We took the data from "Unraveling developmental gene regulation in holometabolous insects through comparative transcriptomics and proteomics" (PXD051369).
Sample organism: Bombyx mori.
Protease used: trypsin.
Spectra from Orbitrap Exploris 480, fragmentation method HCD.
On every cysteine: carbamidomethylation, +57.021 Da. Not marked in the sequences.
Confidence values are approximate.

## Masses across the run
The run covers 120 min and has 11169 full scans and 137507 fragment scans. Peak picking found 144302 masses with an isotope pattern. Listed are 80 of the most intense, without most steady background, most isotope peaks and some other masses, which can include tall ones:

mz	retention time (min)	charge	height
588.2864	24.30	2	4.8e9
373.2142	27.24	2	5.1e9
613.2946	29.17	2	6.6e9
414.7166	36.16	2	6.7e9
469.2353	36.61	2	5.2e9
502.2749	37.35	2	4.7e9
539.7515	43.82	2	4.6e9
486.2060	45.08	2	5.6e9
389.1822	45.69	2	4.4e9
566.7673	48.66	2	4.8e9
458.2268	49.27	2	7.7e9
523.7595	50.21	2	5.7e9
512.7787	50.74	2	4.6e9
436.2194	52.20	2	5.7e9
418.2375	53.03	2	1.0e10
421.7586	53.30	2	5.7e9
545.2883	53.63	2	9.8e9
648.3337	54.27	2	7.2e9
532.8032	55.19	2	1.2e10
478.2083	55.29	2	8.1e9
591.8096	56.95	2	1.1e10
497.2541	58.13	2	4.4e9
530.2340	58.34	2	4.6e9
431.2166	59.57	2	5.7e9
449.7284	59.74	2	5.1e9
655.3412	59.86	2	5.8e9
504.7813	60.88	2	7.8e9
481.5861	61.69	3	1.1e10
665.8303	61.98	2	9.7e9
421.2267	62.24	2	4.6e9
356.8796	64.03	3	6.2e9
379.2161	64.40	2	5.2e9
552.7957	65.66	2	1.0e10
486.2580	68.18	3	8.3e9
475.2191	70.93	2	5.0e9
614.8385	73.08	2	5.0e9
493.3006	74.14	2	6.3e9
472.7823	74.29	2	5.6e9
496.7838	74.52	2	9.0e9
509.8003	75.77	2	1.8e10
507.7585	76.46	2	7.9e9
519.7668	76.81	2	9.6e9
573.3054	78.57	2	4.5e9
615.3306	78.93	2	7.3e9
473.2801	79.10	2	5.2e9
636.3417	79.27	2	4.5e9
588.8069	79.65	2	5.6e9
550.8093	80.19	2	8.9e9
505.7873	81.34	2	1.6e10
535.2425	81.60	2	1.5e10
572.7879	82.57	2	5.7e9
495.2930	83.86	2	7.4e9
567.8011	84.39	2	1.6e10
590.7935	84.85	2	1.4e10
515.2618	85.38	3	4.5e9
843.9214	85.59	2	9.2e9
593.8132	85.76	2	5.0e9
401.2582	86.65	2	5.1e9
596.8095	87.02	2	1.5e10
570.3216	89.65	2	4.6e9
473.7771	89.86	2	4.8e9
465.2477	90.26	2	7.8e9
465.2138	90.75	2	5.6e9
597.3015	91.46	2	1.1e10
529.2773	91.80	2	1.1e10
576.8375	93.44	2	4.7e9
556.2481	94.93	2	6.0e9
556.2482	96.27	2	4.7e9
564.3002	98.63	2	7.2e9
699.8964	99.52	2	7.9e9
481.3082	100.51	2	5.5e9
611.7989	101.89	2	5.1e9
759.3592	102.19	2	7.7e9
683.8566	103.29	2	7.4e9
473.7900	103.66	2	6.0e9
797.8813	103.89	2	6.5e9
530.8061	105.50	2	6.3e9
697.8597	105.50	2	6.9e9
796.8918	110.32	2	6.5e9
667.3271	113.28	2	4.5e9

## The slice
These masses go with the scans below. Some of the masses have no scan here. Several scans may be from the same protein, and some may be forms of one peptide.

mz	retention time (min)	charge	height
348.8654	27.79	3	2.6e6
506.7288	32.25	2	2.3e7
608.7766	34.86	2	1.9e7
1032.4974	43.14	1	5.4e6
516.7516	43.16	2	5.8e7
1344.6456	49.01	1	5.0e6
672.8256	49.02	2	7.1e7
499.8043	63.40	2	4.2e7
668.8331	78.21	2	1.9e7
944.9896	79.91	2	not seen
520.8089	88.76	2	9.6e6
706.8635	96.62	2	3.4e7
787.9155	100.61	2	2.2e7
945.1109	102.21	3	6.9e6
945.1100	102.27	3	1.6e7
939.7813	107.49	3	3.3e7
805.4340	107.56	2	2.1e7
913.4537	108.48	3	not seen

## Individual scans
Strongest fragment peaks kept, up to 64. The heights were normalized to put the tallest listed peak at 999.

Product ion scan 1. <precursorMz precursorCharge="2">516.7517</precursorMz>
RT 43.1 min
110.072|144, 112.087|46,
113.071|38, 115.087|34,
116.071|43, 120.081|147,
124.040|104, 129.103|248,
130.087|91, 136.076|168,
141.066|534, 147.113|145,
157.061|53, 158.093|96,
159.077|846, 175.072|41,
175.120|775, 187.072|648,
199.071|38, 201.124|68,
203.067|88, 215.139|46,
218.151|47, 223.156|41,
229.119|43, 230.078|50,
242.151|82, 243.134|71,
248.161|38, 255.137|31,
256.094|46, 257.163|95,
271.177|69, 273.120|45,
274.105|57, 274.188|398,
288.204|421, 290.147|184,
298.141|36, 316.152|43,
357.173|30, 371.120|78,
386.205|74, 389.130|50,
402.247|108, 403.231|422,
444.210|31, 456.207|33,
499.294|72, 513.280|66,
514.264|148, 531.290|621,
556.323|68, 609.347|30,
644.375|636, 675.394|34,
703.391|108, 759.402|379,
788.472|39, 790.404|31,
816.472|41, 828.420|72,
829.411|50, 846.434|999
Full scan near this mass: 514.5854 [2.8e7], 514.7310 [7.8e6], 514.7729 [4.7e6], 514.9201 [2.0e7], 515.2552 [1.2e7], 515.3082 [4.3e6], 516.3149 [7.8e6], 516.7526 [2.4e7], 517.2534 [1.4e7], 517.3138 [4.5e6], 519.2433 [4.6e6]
Potential peptides: {"GESDLQLDR": "very strong, 99%"}
Protein: Tubulin beta chain (A0A8R2C7A0)
What each peak is: 112.087 [immonium R-NH3], 158.093 [y1-NH3], 159.077 [a2], 175.072 [int(SD-CO)], 175.120 [y1], 187.072 [b2], 201.124 [int(DL-CO)], 203.067 [int(SD)], 229.119 [int(DL)], 242.151 [int(LQ)], 256.094 [b3-H2O], 273.120 [y2-NH3], 274.105 [b3], 290.147 [y2], 298.141 [int(SDL-H2O)], 316.152 [int(SDL)], 371.120 [b4-H2O], 386.205 [y3-NH3], 389.130 [b4], 403.231 [y3], 444.210 [int(SDLQ)], 513.280 [y4-H2O], 514.264 [y4-NH3], 531.290 [y4], 644.375 [y5], 759.402 [y6], 828.420 [y7-H2O], 829.411 [y7-NH3], 846.434 [y7]

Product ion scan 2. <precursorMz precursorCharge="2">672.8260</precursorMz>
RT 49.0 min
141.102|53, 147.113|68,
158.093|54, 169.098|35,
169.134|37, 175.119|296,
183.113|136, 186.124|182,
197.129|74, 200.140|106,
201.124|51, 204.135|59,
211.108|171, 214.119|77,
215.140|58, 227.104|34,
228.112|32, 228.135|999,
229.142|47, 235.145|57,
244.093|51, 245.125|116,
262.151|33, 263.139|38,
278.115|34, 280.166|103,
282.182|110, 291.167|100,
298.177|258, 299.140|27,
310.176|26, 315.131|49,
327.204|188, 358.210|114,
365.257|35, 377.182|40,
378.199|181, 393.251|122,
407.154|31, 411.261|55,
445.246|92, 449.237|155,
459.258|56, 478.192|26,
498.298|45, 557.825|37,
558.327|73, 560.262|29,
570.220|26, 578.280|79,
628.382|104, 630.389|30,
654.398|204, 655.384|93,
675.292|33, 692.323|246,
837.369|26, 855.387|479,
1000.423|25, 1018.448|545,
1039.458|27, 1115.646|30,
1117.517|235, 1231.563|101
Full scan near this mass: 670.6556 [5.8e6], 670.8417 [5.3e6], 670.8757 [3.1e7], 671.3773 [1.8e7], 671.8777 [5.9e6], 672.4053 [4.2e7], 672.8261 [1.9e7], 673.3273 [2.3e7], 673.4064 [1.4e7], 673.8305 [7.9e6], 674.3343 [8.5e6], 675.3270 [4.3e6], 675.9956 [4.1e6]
Potential peptides: {"INVYYNEASSGK": "very strong, 99%"}
Protein: Tubulin beta chain (A0A8R2C7A0)
What each peak is: 147.113 [y1], 186.124 [y2-H2O], 200.140 [a2], 204.135 [y2], 211.108 [b2-NH3], 214.119 [int(NV)], 228.135 [b2], 235.145 [int(VY-CO)], 244.093 [int(NE)], 263.139 [int(VY)], 278.115 [int(YN)], 291.167 [y3], 310.176 [b3-NH3], 315.131 [int(NEA)], 327.204 [b3], 377.182 [int(NVY)], 378.199 [y4], 407.154 [int(YNE)], 449.237 [y5], 478.192 [int(YNEA)], 570.220 [int(YYNE)], 578.280 [y6], 675.292 [y7-NH3], 692.323 [y7], 837.369 [y8-H2O], 855.387 [y8], 1018.448 [y9], 1117.517 [y10], 1231.563 [y11]

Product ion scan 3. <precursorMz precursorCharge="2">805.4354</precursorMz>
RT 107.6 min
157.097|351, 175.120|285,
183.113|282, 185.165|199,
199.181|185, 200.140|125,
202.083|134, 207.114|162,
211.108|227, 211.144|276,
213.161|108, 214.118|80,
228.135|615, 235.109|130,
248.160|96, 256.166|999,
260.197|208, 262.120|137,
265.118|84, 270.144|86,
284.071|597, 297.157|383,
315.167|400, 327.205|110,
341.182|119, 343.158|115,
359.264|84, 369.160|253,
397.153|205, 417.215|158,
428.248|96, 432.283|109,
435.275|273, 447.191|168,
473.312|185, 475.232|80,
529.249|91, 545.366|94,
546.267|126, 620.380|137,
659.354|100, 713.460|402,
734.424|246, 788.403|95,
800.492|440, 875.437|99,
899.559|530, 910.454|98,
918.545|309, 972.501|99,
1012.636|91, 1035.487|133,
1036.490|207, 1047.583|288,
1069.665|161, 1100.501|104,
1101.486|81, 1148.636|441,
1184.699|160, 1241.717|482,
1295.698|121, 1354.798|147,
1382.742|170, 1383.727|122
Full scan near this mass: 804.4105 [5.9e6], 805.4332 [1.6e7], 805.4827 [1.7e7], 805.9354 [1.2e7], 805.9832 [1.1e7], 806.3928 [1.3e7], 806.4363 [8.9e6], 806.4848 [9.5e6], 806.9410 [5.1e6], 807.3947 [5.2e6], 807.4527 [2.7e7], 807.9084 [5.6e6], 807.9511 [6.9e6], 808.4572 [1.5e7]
Potential peptides: {"LNSFTEIANFNVLK": "very strong, 99%"}
Protein: Poly [ADP-ribose] polymerase (A0A8R1WHG7)
What each peak is: 200.140 [a2], 211.108 [b2-NH3], 228.135 [b2], 260.197 [y2], 297.157 [b3-H2O], 315.167 [b3], 327.205 [int(NVL)], 359.264 [y3], 473.312 [y4], 475.232 [int(NFNV)], 620.380 [y5], 734.424 [y6], 918.545 [y8], 1047.583 [y9], 1148.636 [y10], 1295.698 [y11], 1382.742 [y12]

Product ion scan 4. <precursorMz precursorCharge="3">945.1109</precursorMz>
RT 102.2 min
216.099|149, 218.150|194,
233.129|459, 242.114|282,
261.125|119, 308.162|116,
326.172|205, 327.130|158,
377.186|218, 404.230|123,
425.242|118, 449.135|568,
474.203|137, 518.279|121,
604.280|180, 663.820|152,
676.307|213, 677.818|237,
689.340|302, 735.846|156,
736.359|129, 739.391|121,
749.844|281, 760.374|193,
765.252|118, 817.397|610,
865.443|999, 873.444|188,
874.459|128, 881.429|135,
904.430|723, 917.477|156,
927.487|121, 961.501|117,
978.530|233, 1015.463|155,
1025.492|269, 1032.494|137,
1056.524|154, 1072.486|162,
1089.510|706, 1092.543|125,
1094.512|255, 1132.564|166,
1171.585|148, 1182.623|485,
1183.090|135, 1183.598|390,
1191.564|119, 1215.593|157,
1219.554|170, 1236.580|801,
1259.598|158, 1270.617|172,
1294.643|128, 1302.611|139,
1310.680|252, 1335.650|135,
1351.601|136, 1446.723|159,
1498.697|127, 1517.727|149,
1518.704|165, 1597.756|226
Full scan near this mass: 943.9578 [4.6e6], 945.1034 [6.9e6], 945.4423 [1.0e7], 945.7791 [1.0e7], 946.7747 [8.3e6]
Potential peptides: {"SGPYGM(ox)LFRPDNFVFGQSGAGNNWAK": "very strong, 99%"}
Protein: Tubulin beta chain (A0A8R2C7A0)
What each peak is: 216.099 [int(QS)], 218.150 [y2], 233.129 [int(PY-CO)], 242.114 [b3], 261.125 [int(PY)], 327.130 [int(PDN)], 404.230 [y3], 474.203 [int(PDNF)], 518.279 [y4], 676.307 [b12++], 689.340 [y6], 749.844 [b13++], 760.374 [y7], 817.397 [y8], 904.430 [y9], 1015.463 [y10-NH3], 1025.492 [b9], 1032.494 [y10], 1072.486 [y11-NH3], 1089.510 [y11], 1219.554 [b11-H2O], 1236.580 [y12], 1335.650 [y13], 1351.601 [b12], 1498.697 [b13], 1597.756 [b14]

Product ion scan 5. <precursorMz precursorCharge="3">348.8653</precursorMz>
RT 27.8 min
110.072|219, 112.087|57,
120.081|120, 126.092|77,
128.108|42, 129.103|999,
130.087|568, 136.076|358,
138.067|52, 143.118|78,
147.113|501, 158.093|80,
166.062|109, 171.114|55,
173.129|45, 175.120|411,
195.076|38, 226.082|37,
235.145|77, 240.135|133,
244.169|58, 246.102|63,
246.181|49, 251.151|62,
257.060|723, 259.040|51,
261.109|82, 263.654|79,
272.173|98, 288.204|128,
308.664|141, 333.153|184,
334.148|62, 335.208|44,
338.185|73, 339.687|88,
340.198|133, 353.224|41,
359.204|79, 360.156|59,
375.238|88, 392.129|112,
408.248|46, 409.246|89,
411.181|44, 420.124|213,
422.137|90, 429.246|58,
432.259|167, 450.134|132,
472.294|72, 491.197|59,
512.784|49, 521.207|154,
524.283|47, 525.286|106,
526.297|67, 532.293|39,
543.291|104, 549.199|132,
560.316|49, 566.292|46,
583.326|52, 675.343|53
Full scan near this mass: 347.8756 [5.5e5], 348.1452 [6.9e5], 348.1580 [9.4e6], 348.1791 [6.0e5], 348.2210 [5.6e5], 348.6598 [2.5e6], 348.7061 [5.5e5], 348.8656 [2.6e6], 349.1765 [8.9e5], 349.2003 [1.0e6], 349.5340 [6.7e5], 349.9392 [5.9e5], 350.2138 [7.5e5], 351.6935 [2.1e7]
Potential peptides: {"QKIDQGSLR": "very strong, 99%"}
Protein: Poly [ADP-ribose] polymerase (A0A8R1WHG7)
What each peak is: 112.087 [immonium R-NH3], 120.081 [b2-H2O++], 158.093 [y1-NH3], 175.120 [y1], 240.135 [b2-NH3], 288.204 [y2], 353.224 [b3-NH3], 375.238 [y3], 432.259 [y4], 543.291 [y5-NH3], 560.316 [y5], 675.343 [y6]

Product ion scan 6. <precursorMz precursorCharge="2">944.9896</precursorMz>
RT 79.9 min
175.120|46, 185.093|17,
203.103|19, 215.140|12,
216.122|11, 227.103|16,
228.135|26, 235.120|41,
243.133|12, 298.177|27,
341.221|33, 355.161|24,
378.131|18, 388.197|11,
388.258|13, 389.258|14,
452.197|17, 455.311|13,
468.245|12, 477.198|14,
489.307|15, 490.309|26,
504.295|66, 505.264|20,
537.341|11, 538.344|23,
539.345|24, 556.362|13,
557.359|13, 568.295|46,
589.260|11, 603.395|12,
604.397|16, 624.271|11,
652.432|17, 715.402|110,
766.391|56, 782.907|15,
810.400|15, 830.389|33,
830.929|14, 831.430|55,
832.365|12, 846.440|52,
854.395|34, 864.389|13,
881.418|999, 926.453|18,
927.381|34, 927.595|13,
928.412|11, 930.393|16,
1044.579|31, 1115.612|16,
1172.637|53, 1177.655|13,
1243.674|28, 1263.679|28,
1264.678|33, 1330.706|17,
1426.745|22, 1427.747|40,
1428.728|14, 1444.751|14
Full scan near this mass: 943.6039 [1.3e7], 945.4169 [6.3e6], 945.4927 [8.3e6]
Potential peptides: {"TTIENSAGAVVMPIQETK": "very strong, 99%"}
Protein: Poly [ADP-ribose] polymerase (A0A8R1WHG7)
What each peak is: 185.093 [b2-H2O], 203.103 [b2], 298.177 [b3-H2O], 505.264 [y4], 715.402 [y6], 846.440 [y7], 926.453 [b10-H2O], 1044.579 [y9], 1115.612 [y10], 1172.637 [y11], 1243.674 [y12], 1330.706 [y13], 1426.745 [y14-H2O], 1444.751 [y14]

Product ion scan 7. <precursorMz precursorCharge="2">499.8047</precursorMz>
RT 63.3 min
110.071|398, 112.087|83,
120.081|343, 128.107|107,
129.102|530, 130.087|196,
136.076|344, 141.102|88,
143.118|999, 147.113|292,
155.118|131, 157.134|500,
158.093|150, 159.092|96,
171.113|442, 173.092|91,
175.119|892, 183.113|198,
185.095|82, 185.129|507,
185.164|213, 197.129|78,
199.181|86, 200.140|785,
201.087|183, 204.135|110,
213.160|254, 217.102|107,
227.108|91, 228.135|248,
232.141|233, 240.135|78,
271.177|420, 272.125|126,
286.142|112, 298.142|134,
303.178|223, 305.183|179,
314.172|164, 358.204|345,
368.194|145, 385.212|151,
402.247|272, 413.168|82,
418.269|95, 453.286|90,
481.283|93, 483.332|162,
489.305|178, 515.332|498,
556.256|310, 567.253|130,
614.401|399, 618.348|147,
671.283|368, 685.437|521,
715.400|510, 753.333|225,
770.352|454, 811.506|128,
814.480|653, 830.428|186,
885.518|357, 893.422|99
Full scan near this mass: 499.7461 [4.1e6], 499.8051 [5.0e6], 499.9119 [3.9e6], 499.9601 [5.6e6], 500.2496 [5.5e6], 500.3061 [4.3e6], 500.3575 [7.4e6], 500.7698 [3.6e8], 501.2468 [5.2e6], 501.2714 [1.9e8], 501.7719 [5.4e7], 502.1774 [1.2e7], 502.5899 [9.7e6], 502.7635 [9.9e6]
Potential peptides: {"LAEAVLVGAR": "very strong, 99%"}
Protein: CAP-Gly domain-containing protein (A0A8R1WJW1)
What each peak is: 112.087 [immonium R-NH3], 157.134 [a2], 158.093 [y1-NH3], 175.119 [y1], 185.129 [b2], 228.135 [int(VGA)], 272.125 [int(AEA)], 303.178 [y3], 314.172 [b3], 385.212 [b4], 402.247 [y4], 515.332 [y5], 614.401 [y6], 685.437 [y7], 814.480 [y8], 885.518 [y9]
Apparently also in the isolation window: GLDPEALTGK, charge 2, m/z 500.77; its peaks: 147.113 [y1], 171.113 [b2], 204.135 [y2], 286.142 [b3], 305.183 [y3], 418.269 [y4], 489.305 [y5], 618.348 [y6], 715.400 [y7], 830.428 [y8]

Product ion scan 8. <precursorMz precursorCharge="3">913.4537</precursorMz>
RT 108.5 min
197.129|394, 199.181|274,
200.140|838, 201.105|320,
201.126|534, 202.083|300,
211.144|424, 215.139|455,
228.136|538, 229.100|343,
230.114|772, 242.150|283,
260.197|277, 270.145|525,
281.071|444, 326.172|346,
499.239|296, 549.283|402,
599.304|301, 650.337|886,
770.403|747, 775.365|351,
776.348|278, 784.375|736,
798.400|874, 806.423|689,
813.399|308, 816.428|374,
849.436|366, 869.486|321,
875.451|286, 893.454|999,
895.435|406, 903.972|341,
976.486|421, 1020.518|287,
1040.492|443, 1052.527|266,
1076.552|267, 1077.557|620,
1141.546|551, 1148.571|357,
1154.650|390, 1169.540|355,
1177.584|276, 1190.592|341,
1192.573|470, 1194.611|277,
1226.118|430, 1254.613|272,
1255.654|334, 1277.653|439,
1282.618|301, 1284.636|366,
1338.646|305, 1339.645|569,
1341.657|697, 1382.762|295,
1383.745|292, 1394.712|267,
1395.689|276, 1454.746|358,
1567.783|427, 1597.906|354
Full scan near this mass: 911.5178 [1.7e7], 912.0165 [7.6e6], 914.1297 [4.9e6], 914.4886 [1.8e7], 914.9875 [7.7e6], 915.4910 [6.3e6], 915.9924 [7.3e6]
Potential peptides: {"LSSPSYGDLNHLISLTM(ox)SGVTTCLR": "very strong, 99%"}
Protein: Tubulin beta chain (A0A8R2C7A0)
What each peak is: 201.126 [b2], 270.145 [b3-H2O], 549.283 [y4], 650.337 [y5], 806.423 [y7], 875.451 [y8-H2O], 893.454 [y8], 1040.492 [y9], 1052.527 [y19++], 1141.546 [y10], 1177.584 [y21++], 1226.118 [y22++], 1254.613 [y11], 1277.653 [y12-CH4SO], 1282.618 [b24++], 1284.636 [b12], 1341.657 [y12], 1454.746 [y13]

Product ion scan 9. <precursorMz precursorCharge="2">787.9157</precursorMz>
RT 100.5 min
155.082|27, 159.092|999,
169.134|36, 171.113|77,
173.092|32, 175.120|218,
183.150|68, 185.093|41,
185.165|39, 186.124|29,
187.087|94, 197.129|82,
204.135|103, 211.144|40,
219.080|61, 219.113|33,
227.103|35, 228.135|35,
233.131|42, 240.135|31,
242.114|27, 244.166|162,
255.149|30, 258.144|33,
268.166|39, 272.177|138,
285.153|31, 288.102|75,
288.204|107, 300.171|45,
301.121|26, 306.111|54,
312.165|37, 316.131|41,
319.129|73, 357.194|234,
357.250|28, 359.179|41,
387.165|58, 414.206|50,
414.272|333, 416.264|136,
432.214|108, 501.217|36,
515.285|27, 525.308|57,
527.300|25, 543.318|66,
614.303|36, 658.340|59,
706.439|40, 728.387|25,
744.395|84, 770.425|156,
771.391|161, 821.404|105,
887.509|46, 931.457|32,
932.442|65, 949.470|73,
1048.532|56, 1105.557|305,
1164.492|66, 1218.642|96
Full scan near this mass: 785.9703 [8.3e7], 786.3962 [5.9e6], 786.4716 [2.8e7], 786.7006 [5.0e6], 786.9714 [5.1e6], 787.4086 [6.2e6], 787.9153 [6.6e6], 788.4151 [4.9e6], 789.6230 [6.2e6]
Potential peptides: {"GLWIGVQYDEPLGK": "very strong, 99%"}
Protein: CAP-Gly domain-containing protein (A0A8R1WJW1)
What each peak is: 159.092 [immonium W], 171.113 [b2], 183.150 [int(PL-CO)], 186.124 [y2-H2O], 204.135 [y2], 211.144 [int(PL)], 227.103 [int(EP)], 228.135 [int(VQ)], 268.166 [int(PLG)], 272.177 [int(LW-CO)], 300.171 [int(LW)], 357.194 [b3], 414.272 [y4], 525.308 [y5-H2O], 527.300 [b5], 543.318 [y5], 658.340 [y6], 821.404 [y7], 931.457 [y8-H2O], 932.442 [y8-NH3], 949.470 [y8], 1048.532 [y9], 1105.557 [y10], 1218.642 [y11]

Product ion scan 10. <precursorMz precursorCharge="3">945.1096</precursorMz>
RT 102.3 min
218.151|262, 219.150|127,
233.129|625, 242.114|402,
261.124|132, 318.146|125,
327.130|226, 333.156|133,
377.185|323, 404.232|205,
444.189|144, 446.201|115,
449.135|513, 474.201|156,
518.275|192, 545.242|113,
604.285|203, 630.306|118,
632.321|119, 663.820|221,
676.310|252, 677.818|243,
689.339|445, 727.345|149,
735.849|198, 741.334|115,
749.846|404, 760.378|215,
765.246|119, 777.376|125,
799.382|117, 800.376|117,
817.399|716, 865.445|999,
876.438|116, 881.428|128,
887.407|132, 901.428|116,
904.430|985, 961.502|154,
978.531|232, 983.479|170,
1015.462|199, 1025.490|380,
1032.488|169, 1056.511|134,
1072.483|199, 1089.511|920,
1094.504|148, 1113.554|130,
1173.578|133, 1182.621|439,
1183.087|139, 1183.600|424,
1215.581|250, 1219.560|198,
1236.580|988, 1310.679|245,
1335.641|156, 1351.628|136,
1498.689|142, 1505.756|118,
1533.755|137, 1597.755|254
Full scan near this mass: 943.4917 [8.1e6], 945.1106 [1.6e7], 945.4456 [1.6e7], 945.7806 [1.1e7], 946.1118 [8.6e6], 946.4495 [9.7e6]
The same precursor as scan 4 and at about the same time. Shared peaks include scan 4's y6, y7, y8, y9, y10, y11, y12 and y13.
Potential peptides: {"SGPYGM(ox)LFRPDNFVFGQSGAGNNWAK": "very strong, 99%"}
Protein: Tubulin beta chain (A0A8R2C7A0)
What each peak is: 218.151 [y2], 233.129 [int(PY-CO)], 242.114 [b3], 261.124 [int(PY)], 318.146 [int(GPY)], 327.130 [int(PDN)], 333.156 [int(FGQ)], 404.232 [y3], 444.189 [b5-H2O], 474.201 [int(PDNF)], 518.275 [y4], 545.242 [b6-CH4SO], 632.321 [y5], 676.310 [b12++], 689.339 [y6], 741.334 [b13-NH3++], 749.846 [b13++], 760.378 [y7], 799.382 [b14++], 800.376 [y8-NH3], 817.399 [y8], 887.407 [y9-NH3], 901.428 [b16++], 904.430 [y9], 1015.462 [y10-NH3], 1025.490 [b9], 1032.488 [y10], 1056.511 [y19++], 1072.483 [y11-NH3], 1089.511 [y11], 1173.578 [b11-CH4SO], 1219.560 [b11-H2O], 1236.580 [y12], 1335.641 [y13], 1351.628 [b12], 1498.689 [b13], 1533.755 [b14-CH4SO], 1597.755 [b14]

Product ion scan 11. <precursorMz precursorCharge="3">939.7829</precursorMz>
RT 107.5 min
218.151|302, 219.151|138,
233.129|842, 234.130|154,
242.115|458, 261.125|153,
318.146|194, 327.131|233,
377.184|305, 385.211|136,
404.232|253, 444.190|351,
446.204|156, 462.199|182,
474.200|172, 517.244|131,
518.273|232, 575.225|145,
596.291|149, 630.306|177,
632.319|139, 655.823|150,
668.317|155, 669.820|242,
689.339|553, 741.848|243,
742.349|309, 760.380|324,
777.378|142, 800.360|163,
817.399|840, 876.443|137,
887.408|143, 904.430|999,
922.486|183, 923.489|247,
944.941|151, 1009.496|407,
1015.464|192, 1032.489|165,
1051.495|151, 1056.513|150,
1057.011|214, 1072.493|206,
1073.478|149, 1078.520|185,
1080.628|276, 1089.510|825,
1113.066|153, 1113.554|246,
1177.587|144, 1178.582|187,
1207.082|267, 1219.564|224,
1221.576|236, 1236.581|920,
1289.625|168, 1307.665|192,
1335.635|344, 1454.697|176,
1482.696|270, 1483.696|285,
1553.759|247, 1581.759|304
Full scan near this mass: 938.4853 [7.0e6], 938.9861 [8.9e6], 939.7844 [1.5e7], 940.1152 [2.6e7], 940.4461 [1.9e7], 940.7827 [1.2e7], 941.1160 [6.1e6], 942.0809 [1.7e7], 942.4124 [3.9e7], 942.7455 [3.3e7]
Relative to scan 10, this peptide measures about 15.98 Da lighter. The peaks in common include scan 10's y6, y7, y8, y9, y10, y11, y12 and y19++. Moved by the same mass, divided by the ion's charge: that scan's b9 to 1009.496, b12 to 1335.635, b12++ to 668.317, b13 to 1482.696, b13++ to 741.848.
Potential peptides: {"SGPYGMLFRPDNFVFGQSGAGNNWAK": "very strong, 99%"}
Protein: Tubulin beta chain (A0A8R2C7A0)
What each peak is: 218.151 [y2], 233.129 [int(PY-CO)], 242.115 [b3], 261.125 [int(PY)], 318.146 [int(GPY)], 327.131 [int(PDN)], 404.232 [y3], 444.190 [b5-H2O], 462.199 [b5], 474.200 [int(PDNF)], 518.273 [y4], 575.225 [b6-H2O], 632.319 [y5], 668.317 [b12++], 689.339 [y6], 741.848 [b13++], 742.349 [b13++ iso1], 760.380 [y7], 817.399 [y8], 887.408 [y9-NH3], 904.430 [y9], 1009.496 [b9], 1015.464 [y10-NH3], 1032.489 [y10], 1056.513 [y19++], 1057.011 [y19++ iso1], 1072.493 [y11-NH3], 1089.510 [y11], 1178.582 [y21++], 1207.082 [y22++], 1219.564 [y12-NH3], 1221.576 [b11], 1236.581 [y12], 1335.635 [b12], 1454.697 [a13], 1482.696 [b13], 1483.696 [b13 iso1], 1553.759 [a14], 1581.759 [b14]

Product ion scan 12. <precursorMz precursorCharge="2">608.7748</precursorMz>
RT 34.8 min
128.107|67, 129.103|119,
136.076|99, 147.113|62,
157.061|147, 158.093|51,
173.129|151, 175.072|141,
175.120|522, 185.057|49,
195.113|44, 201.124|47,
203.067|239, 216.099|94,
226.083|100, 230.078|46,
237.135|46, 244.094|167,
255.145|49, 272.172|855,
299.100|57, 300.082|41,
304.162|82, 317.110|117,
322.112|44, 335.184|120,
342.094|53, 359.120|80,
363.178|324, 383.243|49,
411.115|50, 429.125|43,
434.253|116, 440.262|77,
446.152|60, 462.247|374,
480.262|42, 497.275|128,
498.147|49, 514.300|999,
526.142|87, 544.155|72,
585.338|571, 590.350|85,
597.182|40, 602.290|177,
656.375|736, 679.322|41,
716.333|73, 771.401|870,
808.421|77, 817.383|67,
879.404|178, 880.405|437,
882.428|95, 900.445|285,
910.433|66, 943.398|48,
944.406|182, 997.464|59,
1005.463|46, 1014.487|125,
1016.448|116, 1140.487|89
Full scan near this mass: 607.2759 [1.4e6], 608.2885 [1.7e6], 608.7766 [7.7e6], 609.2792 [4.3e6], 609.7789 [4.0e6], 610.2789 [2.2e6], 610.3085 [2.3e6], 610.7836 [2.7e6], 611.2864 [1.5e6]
Potential peptides: {"SDNEDAAPIER": "very strong, 99%"}
Protein: CAP-Gly domain-containing protein (A0A8R1WJW1)
What each peak is: 158.093 [y1-NH3], 175.072 [a2], 175.120 [y1], 185.057 [b2-H2O], 203.067 [b2], 216.099 [int(NE-CO)], 226.083 [int(NE-H2O)], 230.078 [int(DN)], 244.094 [int(NE)], 299.100 [b3-H2O], 300.082 [b3-NH3], 304.162 [y2], 317.110 [b3], 359.120 [int(DNE)], 429.125 [b4-NH3], 446.152 [b4], 497.275 [y4-NH3], 514.300 [y4], 544.155 [b5-NH3], 585.338 [y5], 656.375 [y6], 771.401 [y7], 882.428 [y8-H2O], 900.445 [y8], 997.464 [y9-NH3], 1014.487 [y9]

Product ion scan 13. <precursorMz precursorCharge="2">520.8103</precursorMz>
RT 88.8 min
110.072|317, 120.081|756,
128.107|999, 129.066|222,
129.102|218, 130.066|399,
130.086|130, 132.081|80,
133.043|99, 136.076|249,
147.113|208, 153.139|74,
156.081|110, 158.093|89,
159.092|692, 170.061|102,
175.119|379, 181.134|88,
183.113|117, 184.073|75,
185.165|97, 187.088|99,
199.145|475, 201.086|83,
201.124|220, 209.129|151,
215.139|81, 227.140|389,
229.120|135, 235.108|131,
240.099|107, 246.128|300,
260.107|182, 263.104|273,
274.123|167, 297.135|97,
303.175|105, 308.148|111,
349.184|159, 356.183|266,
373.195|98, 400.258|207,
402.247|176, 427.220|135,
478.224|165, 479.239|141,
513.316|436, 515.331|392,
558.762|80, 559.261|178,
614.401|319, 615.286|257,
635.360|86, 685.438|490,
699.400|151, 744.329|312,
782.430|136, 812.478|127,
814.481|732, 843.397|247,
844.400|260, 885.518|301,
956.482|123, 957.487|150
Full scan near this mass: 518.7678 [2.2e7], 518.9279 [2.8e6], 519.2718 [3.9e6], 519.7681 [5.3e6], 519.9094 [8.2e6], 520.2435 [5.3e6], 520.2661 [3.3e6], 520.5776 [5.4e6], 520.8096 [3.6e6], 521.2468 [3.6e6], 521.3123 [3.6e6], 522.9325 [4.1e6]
Against scan 7, the neutral mass is about 42.01 Da heavier. Recurring here: that scan's y1, y3, y4, y5, y6, y7, y8 and y9. Shifted by that mass: scan 7's b2 to 227.140, b3 to 356.183, b4 to 427.220.
Potential peptides: {"(ac)-LAEAVLVGAR": "strong, 85%", "something else": "very weak, 15%"}
Protein: CAP-Gly domain-containing protein (A0A8R1WJW1)
What each peak is: 128.107 [a1], 158.093 [y1-NH3], 175.119 [y1], 199.145 [a2], 209.129 [b2-H2O], 227.140 [b2], 303.175 [y3], 356.183 [b3], 402.247 [y4], 427.220 [b4], 515.331 [y5], 614.401 [y6], 685.438 [y7], 814.481 [y8], 885.518 [y9]

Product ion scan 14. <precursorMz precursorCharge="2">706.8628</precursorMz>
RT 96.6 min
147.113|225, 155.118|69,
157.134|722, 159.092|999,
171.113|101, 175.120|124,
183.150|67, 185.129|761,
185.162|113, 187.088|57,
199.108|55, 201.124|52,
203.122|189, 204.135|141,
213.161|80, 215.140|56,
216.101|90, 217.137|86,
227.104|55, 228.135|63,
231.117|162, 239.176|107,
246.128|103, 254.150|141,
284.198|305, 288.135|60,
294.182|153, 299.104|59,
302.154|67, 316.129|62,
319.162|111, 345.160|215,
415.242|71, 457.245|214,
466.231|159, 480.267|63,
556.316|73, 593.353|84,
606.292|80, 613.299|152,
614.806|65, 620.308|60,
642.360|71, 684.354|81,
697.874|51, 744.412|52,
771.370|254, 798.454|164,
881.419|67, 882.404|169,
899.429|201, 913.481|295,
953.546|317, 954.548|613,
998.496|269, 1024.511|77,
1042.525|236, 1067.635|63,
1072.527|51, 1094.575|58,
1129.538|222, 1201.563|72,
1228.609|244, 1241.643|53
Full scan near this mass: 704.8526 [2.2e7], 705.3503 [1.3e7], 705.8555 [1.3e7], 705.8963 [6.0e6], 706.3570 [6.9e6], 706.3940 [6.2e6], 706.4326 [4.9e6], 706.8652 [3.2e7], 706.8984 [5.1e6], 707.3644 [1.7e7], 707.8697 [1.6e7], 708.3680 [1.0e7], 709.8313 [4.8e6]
Potential peptides: {"IAVMVQSAFFDGK": "strong, 90%"}
Protein: Poly [ADP-ribose] polymerase (A0A8R1WHG7)
What each peak is: 147.113 [y1], 157.134 [a2], 171.113 [int(AV)], 185.129 [b2], 203.122 [int(VM-CO)], 204.135 [y2], 228.135 [int(VQ)], 231.117 [int(VM)], 284.198 [b3], 302.154 [int(AVM)], 319.162 [y3], 415.242 [b4], 466.231 [y4], 606.292 [y11-NH3++], 613.299 [y5], 614.806 [y11++], 771.370 [y7], 881.419 [y8-H2O], 882.404 [y8-NH3], 899.429 [y8], 998.496 [y9], 1094.575 [b10], 1129.538 [y10], 1228.609 [y11]

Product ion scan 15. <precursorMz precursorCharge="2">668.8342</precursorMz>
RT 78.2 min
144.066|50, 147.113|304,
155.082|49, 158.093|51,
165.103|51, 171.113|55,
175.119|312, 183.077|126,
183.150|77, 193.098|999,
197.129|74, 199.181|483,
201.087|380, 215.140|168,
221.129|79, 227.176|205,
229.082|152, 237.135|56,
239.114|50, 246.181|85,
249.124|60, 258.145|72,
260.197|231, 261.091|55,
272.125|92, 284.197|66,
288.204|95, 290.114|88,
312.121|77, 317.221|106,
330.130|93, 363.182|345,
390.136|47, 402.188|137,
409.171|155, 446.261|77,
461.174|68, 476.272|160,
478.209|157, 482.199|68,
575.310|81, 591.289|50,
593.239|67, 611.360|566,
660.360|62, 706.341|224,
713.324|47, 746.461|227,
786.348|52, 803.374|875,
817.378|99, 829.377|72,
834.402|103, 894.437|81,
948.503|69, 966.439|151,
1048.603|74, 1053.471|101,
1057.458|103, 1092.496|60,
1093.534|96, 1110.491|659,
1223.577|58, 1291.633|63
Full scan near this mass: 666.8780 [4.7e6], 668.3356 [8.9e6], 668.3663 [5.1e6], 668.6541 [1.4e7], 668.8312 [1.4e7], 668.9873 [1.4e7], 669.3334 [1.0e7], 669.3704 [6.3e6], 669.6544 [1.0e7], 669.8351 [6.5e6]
Potential peptides: {"LLGSYPIDDGMR": "very strong, 99%"}
Protein: CAP-Gly domain-containing protein (A0A8R1WJW1)
What each peak is: 158.093 [y1-NH3], 175.119 [y1], 199.181 [a2], 227.176 [b2], 258.145 [int(LGS)], 284.197 [b3], 363.182 [y3], 402.188 [y7++], 478.209 [y4], 593.239 [y5], 786.348 [y7-NH3], 803.374 [y7], 966.439 [y8], 1053.471 [y9], 1110.491 [y10], 1223.577 [y11]

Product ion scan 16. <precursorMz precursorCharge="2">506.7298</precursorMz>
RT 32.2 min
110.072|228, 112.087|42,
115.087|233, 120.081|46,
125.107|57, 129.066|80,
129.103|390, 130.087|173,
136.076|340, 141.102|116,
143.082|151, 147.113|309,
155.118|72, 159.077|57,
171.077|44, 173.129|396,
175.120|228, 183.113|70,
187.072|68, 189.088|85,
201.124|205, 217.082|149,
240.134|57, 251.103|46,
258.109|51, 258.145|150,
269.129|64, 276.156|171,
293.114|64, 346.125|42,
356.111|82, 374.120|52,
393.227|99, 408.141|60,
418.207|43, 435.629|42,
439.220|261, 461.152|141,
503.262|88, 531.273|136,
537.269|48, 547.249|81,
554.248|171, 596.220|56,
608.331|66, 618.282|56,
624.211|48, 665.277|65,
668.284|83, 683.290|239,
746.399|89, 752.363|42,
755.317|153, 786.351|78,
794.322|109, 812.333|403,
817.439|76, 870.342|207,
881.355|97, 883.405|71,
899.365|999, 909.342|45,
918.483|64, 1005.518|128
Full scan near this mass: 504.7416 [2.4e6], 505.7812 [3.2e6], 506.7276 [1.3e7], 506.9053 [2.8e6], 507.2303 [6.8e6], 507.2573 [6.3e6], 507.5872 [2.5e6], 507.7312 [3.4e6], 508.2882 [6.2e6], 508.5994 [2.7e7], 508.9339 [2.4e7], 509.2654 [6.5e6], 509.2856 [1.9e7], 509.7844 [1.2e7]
Potential peptides: {"LSEEDYEK": "very strong, 99%"}
Protein: CAP-Gly domain-containing protein (A0A8R1WJW1)
What each peak is: 129.103 [y1-H2O], 130.087 [y1-NH3], 136.076 [immonium Y], 147.113 [y1], 173.129 [a2], 183.113 [b2-H2O], 189.088 [int(SE-CO)], 201.124 [b2], 217.082 [int(SE)], 258.145 [y2-H2O], 276.156 [y2], 293.114 [int(YE)], 346.125 [int(SEE)], 356.111 [int(EED-H2O)], 374.120 [int(EED)], 408.141 [int(EDY)], 439.220 [y3], 461.152 [int(SEED)], 554.248 [y4], 665.277 [y5-H2O], 683.290 [y5], 794.322 [y6-H2O], 812.333 [y6], 881.355 [y7-H2O], 899.365 [y7]
Apparently also in the isolation window: AGESAVSTASKPQMR, charge 3, m/z 507.26; its peaks: 129.066 [b2], 175.120 [y1], 258.109 [b3], 531.273 [y4], 746.399 [y6], 817.439 [y7], 918.483 [y8], 1005.518 [y9]

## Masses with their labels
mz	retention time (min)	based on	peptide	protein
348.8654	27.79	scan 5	QKIDQGSLR	Poly [ADP-ribose] polymerase (A0A8R1WHG7)
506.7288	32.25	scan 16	LSEEDYEK	CAP-Gly domain-containing protein (A0A8R1WJW1)
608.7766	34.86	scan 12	SDNEDAAPIER	CAP-Gly domain-containing protein (A0A8R1WJW1)
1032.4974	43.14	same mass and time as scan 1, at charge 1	GESDLQLDR	Tubulin beta chain (A0A8R2C7A0)
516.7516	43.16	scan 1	GESDLQLDR	Tubulin beta chain (A0A8R2C7A0)
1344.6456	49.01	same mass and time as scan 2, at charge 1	INVYYNEASSGK	Tubulin beta chain (A0A8R2C7A0)
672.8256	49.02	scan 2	INVYYNEASSGK	Tubulin beta chain (A0A8R2C7A0)
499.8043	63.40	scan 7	LAEAVLVGAR	CAP-Gly domain-containing protein (A0A8R1WJW1)
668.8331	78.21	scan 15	LLGSYPIDDGMR	CAP-Gly domain-containing protein (A0A8R1WJW1)
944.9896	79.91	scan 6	TTIENSAGAVVMPIQETK	Poly [ADP-ribose] polymerase (A0A8R1WHG7)
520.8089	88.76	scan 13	(ac)-LAEAVLVGAR	CAP-Gly domain-containing protein (A0A8R1WJW1)
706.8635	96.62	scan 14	IAVMVQSAFFDGK	Poly [ADP-ribose] polymerase (A0A8R1WHG7)
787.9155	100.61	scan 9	GLWIGVQYDEPLGK	CAP-Gly domain-containing protein (A0A8R1WJW1)
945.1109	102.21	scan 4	SGPYGM(ox)LFRPDNFVFGQSGAGNNWAK	Tubulin beta chain (A0A8R2C7A0)
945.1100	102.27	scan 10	SGPYGM(ox)LFRPDNFVFGQSGAGNNWAK	Tubulin beta chain (A0A8R2C7A0)
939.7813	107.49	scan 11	SGPYGMLFRPDNFVFGQSGAGNNWAK	Tubulin beta chain (A0A8R2C7A0)
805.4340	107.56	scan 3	LNSFTEIANFNVLK	Poly [ADP-ribose] polymerase (A0A8R1WHG7)
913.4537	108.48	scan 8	LSSPSYGDLNHLISLTM(ox)SGVTTCLR	Tubulin beta chain (A0A8R2C7A0)

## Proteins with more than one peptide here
- Scans 1, 2, 4, 8, 10 and 11: 4 peptides of Tubulin beta chain (A0A8R2C7A0). These scans cover residues 38-58, 78-103 and 217-241 of its 456 residues.
- Scans 3, 5, 6 and 14: 4 peptides of Poly [ADP-ribose] polymerase (A0A8R1WHG7). These scans cover residues 23-44, 60-73 and 82-99 of its 1000 residues.
- Scans 7, 9, 12, 13, 15 and 16: 5 peptides of CAP-Gly domain-containing protein (A0A8R1WJW1). These scans cover residues 19-29, 76-87, 111-118, 157-166 and 192-205 of its 247 residues.